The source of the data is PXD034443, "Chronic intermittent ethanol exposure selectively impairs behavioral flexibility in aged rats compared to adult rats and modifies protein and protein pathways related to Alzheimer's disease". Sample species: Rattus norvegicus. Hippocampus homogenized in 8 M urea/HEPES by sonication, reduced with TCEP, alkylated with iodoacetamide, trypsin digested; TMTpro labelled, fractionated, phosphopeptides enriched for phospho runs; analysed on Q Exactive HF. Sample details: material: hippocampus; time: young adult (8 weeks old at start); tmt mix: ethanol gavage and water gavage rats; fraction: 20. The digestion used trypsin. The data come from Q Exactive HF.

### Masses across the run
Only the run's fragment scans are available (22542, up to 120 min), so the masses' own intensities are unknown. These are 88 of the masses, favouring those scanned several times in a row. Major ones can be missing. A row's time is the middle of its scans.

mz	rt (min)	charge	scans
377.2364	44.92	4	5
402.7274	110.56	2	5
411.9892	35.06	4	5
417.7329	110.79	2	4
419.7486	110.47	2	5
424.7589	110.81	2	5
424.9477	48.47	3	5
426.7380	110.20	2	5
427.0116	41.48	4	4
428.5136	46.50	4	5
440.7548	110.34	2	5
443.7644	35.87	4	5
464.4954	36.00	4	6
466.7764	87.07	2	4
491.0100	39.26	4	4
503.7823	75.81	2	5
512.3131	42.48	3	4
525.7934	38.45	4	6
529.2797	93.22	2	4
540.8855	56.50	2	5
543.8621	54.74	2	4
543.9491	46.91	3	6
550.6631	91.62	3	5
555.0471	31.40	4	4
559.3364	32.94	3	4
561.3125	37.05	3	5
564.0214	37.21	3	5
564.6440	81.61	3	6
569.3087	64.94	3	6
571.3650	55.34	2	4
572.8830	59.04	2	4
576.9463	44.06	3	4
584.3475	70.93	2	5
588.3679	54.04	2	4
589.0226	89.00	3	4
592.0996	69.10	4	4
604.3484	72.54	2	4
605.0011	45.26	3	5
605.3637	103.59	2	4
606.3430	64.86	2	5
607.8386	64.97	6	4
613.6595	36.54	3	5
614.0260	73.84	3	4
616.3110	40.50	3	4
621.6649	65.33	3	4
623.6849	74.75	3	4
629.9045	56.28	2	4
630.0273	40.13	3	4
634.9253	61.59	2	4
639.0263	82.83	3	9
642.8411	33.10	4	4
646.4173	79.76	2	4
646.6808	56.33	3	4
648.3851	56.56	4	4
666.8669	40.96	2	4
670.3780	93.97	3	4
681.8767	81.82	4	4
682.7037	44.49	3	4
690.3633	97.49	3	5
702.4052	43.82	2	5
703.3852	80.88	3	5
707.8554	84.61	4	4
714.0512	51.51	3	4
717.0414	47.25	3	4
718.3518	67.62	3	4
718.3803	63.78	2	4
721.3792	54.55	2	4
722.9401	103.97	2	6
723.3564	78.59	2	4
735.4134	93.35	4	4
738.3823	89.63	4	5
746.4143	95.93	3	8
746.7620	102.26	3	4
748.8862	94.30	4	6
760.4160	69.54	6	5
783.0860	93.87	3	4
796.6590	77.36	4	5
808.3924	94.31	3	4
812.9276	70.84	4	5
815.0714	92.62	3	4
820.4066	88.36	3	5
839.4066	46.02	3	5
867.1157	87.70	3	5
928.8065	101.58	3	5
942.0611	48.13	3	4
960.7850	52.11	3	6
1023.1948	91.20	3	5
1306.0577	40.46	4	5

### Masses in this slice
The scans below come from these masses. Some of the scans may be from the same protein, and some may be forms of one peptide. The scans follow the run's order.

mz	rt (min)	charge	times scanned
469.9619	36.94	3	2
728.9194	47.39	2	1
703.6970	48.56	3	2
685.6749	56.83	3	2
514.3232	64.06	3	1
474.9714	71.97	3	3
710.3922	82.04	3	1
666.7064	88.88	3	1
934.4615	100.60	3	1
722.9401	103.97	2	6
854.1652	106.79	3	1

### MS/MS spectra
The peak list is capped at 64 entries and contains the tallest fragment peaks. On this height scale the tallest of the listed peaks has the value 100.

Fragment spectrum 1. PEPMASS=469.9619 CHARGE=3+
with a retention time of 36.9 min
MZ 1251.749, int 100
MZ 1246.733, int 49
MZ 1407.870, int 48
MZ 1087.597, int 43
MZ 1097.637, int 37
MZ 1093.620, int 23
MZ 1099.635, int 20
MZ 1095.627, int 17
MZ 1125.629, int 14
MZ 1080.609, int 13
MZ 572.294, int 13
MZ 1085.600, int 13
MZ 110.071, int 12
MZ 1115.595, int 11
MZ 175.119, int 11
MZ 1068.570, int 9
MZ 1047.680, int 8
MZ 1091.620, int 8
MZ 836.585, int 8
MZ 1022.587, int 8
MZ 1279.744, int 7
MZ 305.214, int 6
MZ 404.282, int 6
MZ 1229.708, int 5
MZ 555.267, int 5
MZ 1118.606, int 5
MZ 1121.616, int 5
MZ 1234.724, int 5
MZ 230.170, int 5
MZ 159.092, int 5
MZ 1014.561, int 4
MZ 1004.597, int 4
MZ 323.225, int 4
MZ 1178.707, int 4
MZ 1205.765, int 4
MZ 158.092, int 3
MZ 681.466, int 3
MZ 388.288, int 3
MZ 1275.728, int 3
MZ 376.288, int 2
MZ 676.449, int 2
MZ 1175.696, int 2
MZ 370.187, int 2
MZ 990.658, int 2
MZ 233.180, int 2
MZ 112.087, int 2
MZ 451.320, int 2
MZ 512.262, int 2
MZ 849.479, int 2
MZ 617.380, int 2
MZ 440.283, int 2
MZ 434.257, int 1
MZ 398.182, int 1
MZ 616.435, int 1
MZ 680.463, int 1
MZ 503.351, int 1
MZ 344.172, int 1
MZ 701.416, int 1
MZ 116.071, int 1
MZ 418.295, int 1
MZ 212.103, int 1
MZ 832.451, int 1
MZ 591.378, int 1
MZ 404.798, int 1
Likeliest peptide: [TMTpro]-VK[TMTpro]PGGWR - 0.80
Assignments: 112.087 -> immonium R-NH3, 158.092 -> y1-NH3, 159.092 -> immonium W, 175.119 -> y1, 305.214 -> intact tag, 344.172 -> y2-NH3, 376.288 -> a1, 404.282 -> b1, 555.267 -> y5-NH3, 572.294 -> y5, 617.380 -> b6++, 836.585 -> b2, 990.658 -> b4, 1004.597 -> y6, 1047.680 -> b5, 1407.870 -> precursor

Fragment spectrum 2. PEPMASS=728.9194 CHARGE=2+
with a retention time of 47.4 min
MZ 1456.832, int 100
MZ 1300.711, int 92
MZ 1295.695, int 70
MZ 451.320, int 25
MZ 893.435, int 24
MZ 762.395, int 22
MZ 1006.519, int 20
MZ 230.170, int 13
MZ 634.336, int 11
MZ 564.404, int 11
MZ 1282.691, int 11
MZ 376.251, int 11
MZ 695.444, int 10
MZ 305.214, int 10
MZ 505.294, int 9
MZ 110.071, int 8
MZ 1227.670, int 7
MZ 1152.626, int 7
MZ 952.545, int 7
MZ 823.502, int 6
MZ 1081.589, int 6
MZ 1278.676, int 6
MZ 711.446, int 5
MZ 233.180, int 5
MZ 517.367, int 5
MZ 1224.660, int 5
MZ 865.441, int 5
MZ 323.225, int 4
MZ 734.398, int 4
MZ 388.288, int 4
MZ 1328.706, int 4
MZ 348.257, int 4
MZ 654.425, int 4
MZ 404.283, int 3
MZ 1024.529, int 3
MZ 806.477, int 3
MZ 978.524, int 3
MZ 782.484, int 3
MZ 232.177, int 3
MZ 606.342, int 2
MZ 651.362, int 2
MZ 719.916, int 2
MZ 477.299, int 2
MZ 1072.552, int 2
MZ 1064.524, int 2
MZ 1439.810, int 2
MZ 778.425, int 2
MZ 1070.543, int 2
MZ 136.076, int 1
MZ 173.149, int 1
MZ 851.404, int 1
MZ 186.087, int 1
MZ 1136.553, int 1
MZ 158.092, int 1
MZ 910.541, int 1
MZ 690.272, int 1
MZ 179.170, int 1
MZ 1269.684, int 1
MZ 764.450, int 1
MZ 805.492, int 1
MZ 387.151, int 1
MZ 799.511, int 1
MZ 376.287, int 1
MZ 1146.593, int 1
Likeliest peptide: [TMTpro]-AEEQMLK[TMTpro] - 0.99
Assignments: 305.214 -> intact tag, 348.257 -> a1, 376.251 -> b1, 387.151 -> internal-EEQ, 451.320 -> y1, 477.299 -> a2, 505.294 -> b2, 564.404 -> y2, 606.342 -> a3, 634.336 -> b3, 695.444 -> y3, 719.916 -> precursor-H2O++, 734.398 -> a4, 762.395 -> b4, 805.492 -> y4-H2O, 806.477 -> y4-NH3, 823.502 -> y4, 865.441 -> a5, 893.435 -> b5, 952.545 -> y5, 978.524 -> a6, 1006.519 -> b6, 1081.589 -> y6, 1456.832 -> precursor

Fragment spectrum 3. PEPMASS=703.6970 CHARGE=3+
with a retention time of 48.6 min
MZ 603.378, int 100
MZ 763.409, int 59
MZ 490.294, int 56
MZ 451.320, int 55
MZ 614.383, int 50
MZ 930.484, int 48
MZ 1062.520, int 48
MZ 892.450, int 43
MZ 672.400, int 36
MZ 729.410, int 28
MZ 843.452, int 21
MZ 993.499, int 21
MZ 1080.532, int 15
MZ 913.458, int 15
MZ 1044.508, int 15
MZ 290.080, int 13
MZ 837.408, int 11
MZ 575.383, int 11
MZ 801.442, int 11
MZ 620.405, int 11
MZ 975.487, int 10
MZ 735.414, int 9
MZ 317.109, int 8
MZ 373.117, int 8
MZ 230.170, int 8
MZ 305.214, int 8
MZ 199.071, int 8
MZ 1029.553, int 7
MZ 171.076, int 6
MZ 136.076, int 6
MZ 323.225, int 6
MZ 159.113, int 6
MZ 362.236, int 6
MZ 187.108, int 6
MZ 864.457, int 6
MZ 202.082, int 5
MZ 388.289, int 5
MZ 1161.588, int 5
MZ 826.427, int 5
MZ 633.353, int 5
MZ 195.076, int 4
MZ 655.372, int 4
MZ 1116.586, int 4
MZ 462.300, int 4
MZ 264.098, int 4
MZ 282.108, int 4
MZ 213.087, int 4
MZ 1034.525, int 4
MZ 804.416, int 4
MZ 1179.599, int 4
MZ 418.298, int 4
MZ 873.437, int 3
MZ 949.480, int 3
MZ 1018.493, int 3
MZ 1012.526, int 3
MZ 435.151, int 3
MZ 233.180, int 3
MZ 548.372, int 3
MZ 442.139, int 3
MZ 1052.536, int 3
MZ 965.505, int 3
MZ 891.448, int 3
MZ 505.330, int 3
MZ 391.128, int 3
Likeliest peptide: [TMTpro]-GQLC[Carbamidomethyl]ETSVSNDYK[TMTpro] - 0.99
Assignments: 136.076 -> immonium Y, 159.113 -> internal-SV-CO, 187.108 -> internal-SV, 202.082 -> internal-SN, 290.080 -> internal-C[Carbamidomethyl]E, 305.214 -> intact tag, 317.109 -> internal-SND, 362.236 -> b1, 373.117 -> internal-C[Carbamidomethyl]ET-H2O, 391.128 -> internal-C[Carbamidomethyl]ET, 451.320 -> y1, 462.300 -> a2, 490.294 -> b2, 575.383 -> a3, 603.378 -> b3, 614.383 -> y2, 729.410 -> y3, 735.414 -> a4, 763.409 -> b4, 826.427 -> y4-NH3, 843.452 -> y4, 864.457 -> a5, 892.450 -> b5, 913.458 -> y5-NH3, 930.484 -> y5, 965.505 -> a6, 975.487 -> b6-H2O, 993.499 -> b6, 1012.526 -> y6-NH3, 1029.553 -> y6, 1052.536 -> a7, 1062.520 -> b7-H2O, 1080.532 -> b7, 1116.586 -> y7, 1161.588 -> b8-H2O, 1179.599 -> b8

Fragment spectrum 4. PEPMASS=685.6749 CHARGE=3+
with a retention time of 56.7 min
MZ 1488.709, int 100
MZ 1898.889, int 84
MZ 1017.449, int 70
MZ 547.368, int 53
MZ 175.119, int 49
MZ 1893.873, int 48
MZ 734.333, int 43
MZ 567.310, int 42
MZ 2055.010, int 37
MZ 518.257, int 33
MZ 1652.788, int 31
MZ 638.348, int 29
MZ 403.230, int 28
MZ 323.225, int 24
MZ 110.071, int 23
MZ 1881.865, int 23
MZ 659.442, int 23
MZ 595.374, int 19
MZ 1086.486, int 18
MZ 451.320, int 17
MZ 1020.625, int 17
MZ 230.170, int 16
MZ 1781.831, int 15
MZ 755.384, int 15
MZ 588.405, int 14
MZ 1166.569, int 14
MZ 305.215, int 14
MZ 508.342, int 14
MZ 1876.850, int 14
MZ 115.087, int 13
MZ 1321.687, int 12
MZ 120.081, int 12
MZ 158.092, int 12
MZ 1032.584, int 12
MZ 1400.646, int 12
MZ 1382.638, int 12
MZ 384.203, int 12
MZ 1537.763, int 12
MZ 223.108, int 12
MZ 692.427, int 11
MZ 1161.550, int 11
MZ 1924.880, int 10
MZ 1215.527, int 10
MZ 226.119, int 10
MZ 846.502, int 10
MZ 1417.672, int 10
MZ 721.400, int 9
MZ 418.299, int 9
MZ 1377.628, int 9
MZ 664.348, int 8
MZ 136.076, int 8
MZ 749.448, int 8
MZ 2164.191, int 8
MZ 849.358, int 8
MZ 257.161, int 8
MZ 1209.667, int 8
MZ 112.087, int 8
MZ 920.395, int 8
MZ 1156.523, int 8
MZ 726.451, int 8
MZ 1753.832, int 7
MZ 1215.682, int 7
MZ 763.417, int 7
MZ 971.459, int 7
Likeliest peptide: [TMTpro]-FDAPFRPADTDDEVR - 0.99
Assignments: 112.087 -> immonium R-NH3, 120.081 -> immonium F, 158.092 -> y1-NH3, 175.119 -> y1, 257.161 -> y2-NH3, 305.215 -> intact tag, 403.230 -> y3, 518.257 -> y4, 567.310 -> b2, 638.348 -> b3, 734.333 -> y6, 849.358 -> y7, 920.395 -> y8, 1017.449 -> y9, 1156.523 -> y10-NH3, 1321.687 -> b9, 1400.646 -> y12-NH3, 1417.672 -> y12, 1488.709 -> y13, 1537.763 -> b11, 1652.788 -> b12, 1753.832 -> a13, 1781.831 -> b13, 2055.010 -> precursor

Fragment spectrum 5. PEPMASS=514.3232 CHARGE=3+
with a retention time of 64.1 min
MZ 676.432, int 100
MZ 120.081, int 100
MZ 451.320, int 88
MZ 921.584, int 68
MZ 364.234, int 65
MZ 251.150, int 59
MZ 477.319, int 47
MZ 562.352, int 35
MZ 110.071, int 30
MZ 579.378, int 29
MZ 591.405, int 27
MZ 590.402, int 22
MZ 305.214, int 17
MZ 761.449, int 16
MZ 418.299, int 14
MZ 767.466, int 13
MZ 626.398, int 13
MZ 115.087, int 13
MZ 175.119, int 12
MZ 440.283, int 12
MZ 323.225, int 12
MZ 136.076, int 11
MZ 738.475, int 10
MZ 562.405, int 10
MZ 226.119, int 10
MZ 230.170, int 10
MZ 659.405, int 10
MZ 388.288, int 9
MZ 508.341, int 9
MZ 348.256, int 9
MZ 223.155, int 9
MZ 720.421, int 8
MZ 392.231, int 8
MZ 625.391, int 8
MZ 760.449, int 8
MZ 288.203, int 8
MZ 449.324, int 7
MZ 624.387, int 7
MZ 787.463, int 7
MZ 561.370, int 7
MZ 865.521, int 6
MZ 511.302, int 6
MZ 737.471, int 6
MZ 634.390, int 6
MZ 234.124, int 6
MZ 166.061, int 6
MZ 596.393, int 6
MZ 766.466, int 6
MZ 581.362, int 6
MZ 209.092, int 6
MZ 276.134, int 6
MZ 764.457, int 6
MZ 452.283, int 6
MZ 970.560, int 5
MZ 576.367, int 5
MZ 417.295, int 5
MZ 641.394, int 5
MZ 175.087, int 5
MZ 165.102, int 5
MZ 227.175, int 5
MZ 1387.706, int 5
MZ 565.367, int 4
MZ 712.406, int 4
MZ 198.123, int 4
Likeliest peptide: LHIILFQPQK[TMTpro] - 0.99
Assignments: 110.071 -> immonium H, 120.081 -> immonium F, 198.123 -> internal-QP-CO, 223.155 -> a2, 226.119 -> internal-QP, 227.175 -> internal-II, 251.150 -> b2, 276.134 -> internal-FQ, 305.214 -> intact tag, 364.234 -> b3, 449.324 -> a4, 451.320 -> y1, 477.319 -> b4, 561.370 -> y2-H2O, 562.352 -> y2-NH3, 562.405 -> a5, 579.378 -> y2, 590.402 -> b5, 659.405 -> y3-NH3, 676.432 -> y3, 737.471 -> b6, 787.463 -> y4-NH3

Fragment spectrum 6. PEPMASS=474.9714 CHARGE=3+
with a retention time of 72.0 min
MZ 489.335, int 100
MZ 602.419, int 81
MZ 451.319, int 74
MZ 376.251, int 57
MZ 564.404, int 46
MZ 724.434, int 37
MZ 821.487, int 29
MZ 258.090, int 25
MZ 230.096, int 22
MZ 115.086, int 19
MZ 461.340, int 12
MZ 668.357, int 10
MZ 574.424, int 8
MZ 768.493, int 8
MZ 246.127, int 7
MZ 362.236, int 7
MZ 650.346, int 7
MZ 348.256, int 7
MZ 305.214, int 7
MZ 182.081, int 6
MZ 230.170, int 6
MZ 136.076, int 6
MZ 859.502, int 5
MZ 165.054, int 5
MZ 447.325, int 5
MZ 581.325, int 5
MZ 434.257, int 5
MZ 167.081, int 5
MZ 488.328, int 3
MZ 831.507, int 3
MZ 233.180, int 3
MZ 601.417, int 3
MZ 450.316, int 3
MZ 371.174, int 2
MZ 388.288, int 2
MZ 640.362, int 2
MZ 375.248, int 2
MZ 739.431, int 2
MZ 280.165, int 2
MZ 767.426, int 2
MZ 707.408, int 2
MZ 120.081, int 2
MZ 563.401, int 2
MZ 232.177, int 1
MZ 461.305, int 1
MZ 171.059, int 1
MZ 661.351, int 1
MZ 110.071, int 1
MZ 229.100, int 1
Likeliest peptide: [TMTpro]-AIIPC[Carbamidomethyl]IK[TMTpro] - 0.55 or [TMTpro]-AILPC[Carbamidomethyl]LK[TMTpro] - 0.20 or [TMTpro]-AILPC[Carbamidomethyl]IK[TMTpro] - 0.20
These differ only by I and L, which have the same mass.
Assignments (top candidate): 230.096 -> internal-PC[Carbamidomethyl]-CO, 258.090 -> internal-PC[Carbamidomethyl], 305.214 -> intact tag, 348.256 -> a1, 371.174 -> internal-IPC[Carbamidomethyl], 376.251 -> b1, 451.319 -> y1, 461.340 -> a2, 489.335 -> b2, 564.404 -> y2, 574.424 -> a3, 602.419 -> b3, 707.408 -> y3-NH3, 724.434 -> y3, 821.487 -> y4, 831.507 -> a5, 859.502 -> b5

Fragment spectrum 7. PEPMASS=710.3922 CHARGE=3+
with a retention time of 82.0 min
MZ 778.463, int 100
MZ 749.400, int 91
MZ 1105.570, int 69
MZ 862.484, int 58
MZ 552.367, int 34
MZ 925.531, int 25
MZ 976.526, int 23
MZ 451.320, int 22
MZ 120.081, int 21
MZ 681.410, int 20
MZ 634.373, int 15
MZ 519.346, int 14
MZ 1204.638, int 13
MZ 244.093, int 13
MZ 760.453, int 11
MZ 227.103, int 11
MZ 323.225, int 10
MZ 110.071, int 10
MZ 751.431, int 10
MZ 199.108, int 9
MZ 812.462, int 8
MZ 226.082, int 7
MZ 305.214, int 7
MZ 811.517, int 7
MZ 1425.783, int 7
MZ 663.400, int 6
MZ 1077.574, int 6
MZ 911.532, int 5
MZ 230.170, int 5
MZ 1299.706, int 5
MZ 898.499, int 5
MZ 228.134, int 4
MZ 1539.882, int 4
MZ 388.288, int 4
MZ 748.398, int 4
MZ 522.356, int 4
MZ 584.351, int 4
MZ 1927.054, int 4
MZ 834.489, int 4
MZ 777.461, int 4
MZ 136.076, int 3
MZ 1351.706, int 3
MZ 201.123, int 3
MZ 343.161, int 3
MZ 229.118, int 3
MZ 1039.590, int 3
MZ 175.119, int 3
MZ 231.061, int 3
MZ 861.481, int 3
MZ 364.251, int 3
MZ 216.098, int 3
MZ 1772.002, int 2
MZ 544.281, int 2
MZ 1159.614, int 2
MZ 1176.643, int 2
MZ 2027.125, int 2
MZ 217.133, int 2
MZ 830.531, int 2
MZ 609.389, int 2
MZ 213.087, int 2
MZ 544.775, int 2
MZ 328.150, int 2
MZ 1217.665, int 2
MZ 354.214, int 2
Likeliest peptide: [TMTpro]-TIDDLNEVFPETK[TMTpro] - 0.99
Assignments: 120.081 -> immonium F, 199.108 -> internal-PE-CO, 201.123 -> internal-ID-CO, 216.098 -> internal-NE-CO, 226.082 -> internal-NE-H2O, 227.103 -> internal-PE, 228.134 -> internal-LN, 229.118 -> internal-ID, 231.061 -> internal-DD, 244.093 -> internal-NE, 305.214 -> intact tag, 328.150 -> internal-PET, 343.161 -> internal-DLN, 451.320 -> y1, 519.346 -> b2, 552.367 -> y2, 634.373 -> b3, 663.400 -> y3-H2O, 681.410 -> y3, 748.398 -> y10++, 749.400 -> b4, 760.453 -> y4-H2O, 778.463 -> y4, 834.489 -> a5, 862.484 -> b5, 925.531 -> y5, 976.526 -> b6, 1077.574 -> a7, 1105.570 -> b7, 1176.643 -> a8, 1204.638 -> b8, 1351.706 -> b9

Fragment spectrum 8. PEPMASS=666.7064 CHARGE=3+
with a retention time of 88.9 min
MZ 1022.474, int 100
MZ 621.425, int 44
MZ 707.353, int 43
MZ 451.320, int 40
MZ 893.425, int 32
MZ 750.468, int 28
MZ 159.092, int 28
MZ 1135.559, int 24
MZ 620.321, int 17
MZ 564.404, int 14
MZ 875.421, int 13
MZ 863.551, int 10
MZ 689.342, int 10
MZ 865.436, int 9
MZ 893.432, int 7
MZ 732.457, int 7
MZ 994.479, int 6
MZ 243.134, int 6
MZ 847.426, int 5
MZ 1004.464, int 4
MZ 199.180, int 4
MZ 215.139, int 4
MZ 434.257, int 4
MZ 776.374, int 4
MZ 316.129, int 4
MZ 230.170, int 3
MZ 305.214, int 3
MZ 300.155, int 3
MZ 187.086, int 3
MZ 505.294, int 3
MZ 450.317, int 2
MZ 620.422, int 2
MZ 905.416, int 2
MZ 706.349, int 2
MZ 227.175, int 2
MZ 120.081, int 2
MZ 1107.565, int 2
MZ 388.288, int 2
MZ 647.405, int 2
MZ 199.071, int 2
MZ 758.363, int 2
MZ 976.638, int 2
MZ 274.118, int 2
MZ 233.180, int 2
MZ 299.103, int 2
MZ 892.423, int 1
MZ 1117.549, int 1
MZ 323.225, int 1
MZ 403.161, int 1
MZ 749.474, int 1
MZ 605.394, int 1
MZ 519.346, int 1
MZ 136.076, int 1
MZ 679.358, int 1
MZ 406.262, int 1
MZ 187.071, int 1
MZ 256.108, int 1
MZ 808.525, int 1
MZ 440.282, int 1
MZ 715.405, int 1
Likeliest peptide: [TMTpro]-EADSWEIIEGLK[TMTpro] - 0.99
Assignments: 159.092 -> immonium W, 187.071 -> internal-AD, 199.180 -> internal-II-CO, 215.139 -> internal-EI-CO, 227.175 -> internal-II, 243.134 -> internal-EI, 256.108 -> internal-SW-H2O, 274.118 -> internal-SW, 300.155 -> internal-IEG, 305.214 -> intact tag, 316.129 -> internal-WE, 403.161 -> internal-SWE, 406.262 -> a1, 434.257 -> b1, 451.320 -> y1, 505.294 -> b2, 564.404 -> y2, 620.321 -> b3, 621.425 -> y3, 679.358 -> a4, 689.342 -> b4-H2O, 707.353 -> b4, 732.457 -> y4-H2O, 750.468 -> y4, 863.551 -> y5, 865.436 -> a5, 875.421 -> b5-H2O, 893.432 -> b5, 976.638 -> y6, 994.479 -> a6, 1004.464 -> b6-H2O, 1022.474 -> b6, 1107.565 -> a7, 1117.549 -> b7-H2O, 1135.559 -> b7

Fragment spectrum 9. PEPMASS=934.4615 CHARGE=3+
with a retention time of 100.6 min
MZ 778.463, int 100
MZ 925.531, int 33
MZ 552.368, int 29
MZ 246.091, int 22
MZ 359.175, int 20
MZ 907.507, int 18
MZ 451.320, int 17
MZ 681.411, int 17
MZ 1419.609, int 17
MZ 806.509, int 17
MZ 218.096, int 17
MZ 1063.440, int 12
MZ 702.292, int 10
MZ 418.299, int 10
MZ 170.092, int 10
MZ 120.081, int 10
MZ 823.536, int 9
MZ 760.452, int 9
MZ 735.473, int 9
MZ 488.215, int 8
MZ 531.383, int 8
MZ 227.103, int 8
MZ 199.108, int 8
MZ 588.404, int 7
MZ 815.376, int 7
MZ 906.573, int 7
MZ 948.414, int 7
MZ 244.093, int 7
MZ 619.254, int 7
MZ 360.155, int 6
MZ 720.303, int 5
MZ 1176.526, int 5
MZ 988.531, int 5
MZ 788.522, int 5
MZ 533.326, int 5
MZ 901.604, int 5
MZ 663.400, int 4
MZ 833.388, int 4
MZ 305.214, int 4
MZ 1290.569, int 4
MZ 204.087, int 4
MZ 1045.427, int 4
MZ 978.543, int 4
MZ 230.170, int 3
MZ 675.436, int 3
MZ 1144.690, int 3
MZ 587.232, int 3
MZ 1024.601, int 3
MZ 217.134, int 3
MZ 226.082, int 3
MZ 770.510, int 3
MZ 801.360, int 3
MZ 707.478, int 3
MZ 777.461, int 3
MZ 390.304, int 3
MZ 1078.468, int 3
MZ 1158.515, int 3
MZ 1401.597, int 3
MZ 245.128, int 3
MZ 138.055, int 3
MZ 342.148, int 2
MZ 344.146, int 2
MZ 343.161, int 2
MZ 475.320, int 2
Against scan 7, the neutral mass is about 672.21 Da heavier. Shared peaks include that scan's y1, y2, y3, y4 and y5.
Likeliest peptide: NMIPFDQMTIDDLNEVFPETK[TMTpro] - 0.90
Assignments: 120.081 -> immonium F, 199.108 -> internal-PE-CO, 217.134 -> internal-PF-CO, 218.096 -> a2, 227.103 -> internal-PE, 244.093 -> internal-DQ, 245.128 -> internal-PF, 246.091 -> b2, 305.214 -> intact tag, 342.148 -> b3-NH3, 343.161 -> internal-DLN, 344.146 -> internal-IDD, 359.175 -> b3, 360.155 -> internal-PFD, 451.320 -> y1, 488.215 -> internal-PFDQ, 552.368 -> y2, 619.254 -> internal-PFDQM, 663.400 -> y3-H2O, 681.411 -> y3, 720.303 -> internal-PFDQMT, 760.452 -> y4-H2O, 778.463 -> y4, 925.531 -> y5, 1024.601 -> y6, 1078.468 -> b9

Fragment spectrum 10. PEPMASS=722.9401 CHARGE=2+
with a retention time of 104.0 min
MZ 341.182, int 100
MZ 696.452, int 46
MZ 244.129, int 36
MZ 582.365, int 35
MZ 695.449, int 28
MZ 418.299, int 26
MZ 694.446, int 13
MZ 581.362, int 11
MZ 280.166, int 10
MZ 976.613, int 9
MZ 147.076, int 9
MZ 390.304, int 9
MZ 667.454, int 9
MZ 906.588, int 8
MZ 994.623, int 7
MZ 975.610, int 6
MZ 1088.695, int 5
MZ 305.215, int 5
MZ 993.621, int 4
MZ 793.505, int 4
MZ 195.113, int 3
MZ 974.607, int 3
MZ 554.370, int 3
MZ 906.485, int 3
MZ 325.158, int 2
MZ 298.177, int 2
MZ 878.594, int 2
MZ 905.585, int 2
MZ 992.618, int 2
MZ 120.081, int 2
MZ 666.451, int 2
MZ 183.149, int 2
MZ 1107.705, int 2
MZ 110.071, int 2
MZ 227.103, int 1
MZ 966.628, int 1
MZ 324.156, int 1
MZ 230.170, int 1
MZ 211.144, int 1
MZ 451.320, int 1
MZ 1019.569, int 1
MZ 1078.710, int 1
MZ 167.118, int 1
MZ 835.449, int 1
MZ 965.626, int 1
Likeliest peptide: [TMTpro]-IYLPLSLPPQ - 0.98
Assignments: 147.076 -> y1, 167.118 -> internal-PP-CO, 183.149 -> internal-LP-CO, 195.113 -> internal-PP, 211.144 -> internal-LP, 227.103 -> y2-NH3, 244.129 -> y2, 280.166 -> internal-PLS-H2O, 298.177 -> internal-PLS, 305.215 -> intact tag, 324.156 -> y3-NH3, 341.182 -> y3, 390.304 -> a1, 418.299 -> b1, 581.362 -> b2, 666.451 -> a3, 694.446 -> b3

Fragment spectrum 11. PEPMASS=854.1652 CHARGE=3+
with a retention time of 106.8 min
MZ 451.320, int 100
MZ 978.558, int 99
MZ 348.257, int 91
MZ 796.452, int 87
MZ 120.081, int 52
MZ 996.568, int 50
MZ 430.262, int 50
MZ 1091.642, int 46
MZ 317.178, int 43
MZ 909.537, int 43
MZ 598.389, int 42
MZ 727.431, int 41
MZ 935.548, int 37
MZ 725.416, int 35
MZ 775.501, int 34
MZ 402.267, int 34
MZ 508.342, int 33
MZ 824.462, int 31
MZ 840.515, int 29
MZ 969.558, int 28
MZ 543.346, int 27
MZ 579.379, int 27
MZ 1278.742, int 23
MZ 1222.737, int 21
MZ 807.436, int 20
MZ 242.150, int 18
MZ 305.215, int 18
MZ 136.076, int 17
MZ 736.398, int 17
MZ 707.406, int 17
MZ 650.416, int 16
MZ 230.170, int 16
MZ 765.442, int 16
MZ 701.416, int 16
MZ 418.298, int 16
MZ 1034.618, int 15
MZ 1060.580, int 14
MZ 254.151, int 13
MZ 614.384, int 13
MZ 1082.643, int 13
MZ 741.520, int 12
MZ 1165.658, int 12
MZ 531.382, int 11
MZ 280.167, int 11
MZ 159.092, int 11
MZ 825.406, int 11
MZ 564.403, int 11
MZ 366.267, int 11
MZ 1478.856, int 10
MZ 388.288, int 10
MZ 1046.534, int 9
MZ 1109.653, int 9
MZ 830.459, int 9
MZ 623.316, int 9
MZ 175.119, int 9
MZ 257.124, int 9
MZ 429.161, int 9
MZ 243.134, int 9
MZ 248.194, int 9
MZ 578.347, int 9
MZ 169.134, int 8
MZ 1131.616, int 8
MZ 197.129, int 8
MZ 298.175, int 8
Likeliest peptide: [TMTpro]-TATFAISILQQLEIEFK[TMTpro] - 0.99
Assignments: 120.081 -> immonium F, 242.150 -> internal-LQ, 243.134 -> internal-LE, 257.124 -> internal-QQ, 305.215 -> intact tag, 451.320 -> y1, 578.347 -> b3, 598.389 -> y2, 707.406 -> b4-H2O, 725.416 -> b4, 727.431 -> y3, 796.452 -> b5, 840.515 -> y4, 909.537 -> b6, 969.558 -> y5, 978.558 -> b7-H2O, 996.568 -> b7, 1082.643 -> y6, 1091.642 -> b8-H2O, 1109.653 -> b8, 1222.737 -> b9, 1478.856 -> b11

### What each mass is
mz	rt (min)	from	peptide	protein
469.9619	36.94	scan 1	[TMTpro]-VK[TMTpro]PGGWR (uncertain)	Eif3a, if the peptide is right
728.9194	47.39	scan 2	[TMTpro]-AEEQMLK[TMTpro]	Eif3a
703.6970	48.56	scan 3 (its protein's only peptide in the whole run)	[TMTpro]-GQLC[Carbamidomethyl]ETSVSNDYK[TMTpro]	Prmt8 (rests on one peptide)
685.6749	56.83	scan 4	[TMTpro]-FDAPFRPADTDDEVR	Grm2
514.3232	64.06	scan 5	LHIILFQPQK[TMTpro]	Grm2
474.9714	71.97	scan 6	[TMTpro]-AIIPC[Carbamidomethyl]IK[TMTpro] (I or L uncertain)	Eif4a2
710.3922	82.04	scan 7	[TMTpro]-TIDDLNEVFPETK[TMTpro]	Atp5pd
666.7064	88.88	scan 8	[TMTpro]-EADSWEIIEGLK[TMTpro]	Osbpl6
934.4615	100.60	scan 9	NMIPFDQMTIDDLNEVFPETK[TMTpro]	Atp5pd
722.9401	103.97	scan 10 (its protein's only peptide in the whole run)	[TMTpro]-IYLPLSLPPQ	Mt-atp8 (rests on one peptide)
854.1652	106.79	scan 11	[TMTpro]-TATFAISILQQLEIEFK[TMTpro]	Eif4a2

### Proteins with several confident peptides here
- Scans 4 and 5: 2 peptides of Metabotropic glutamate receptor 2 (Grm2, P31421). These scans cover residues 428-442 and 814-823 of its 872 residues.
- Scans 6 and 11: 2 peptides of Eukaryotic initiation factor 4A-II (Eif4a2, Q5RKI1). These scans cover residues 63-69 and 84-100 of its 407 residues.
- Scans 7 and 9: 2 peptides of ATP synthase peripheral stalk subunit d, mitochondrial (Atp5pd, P31399). These scans cover residues 124-144 of its 161 residues.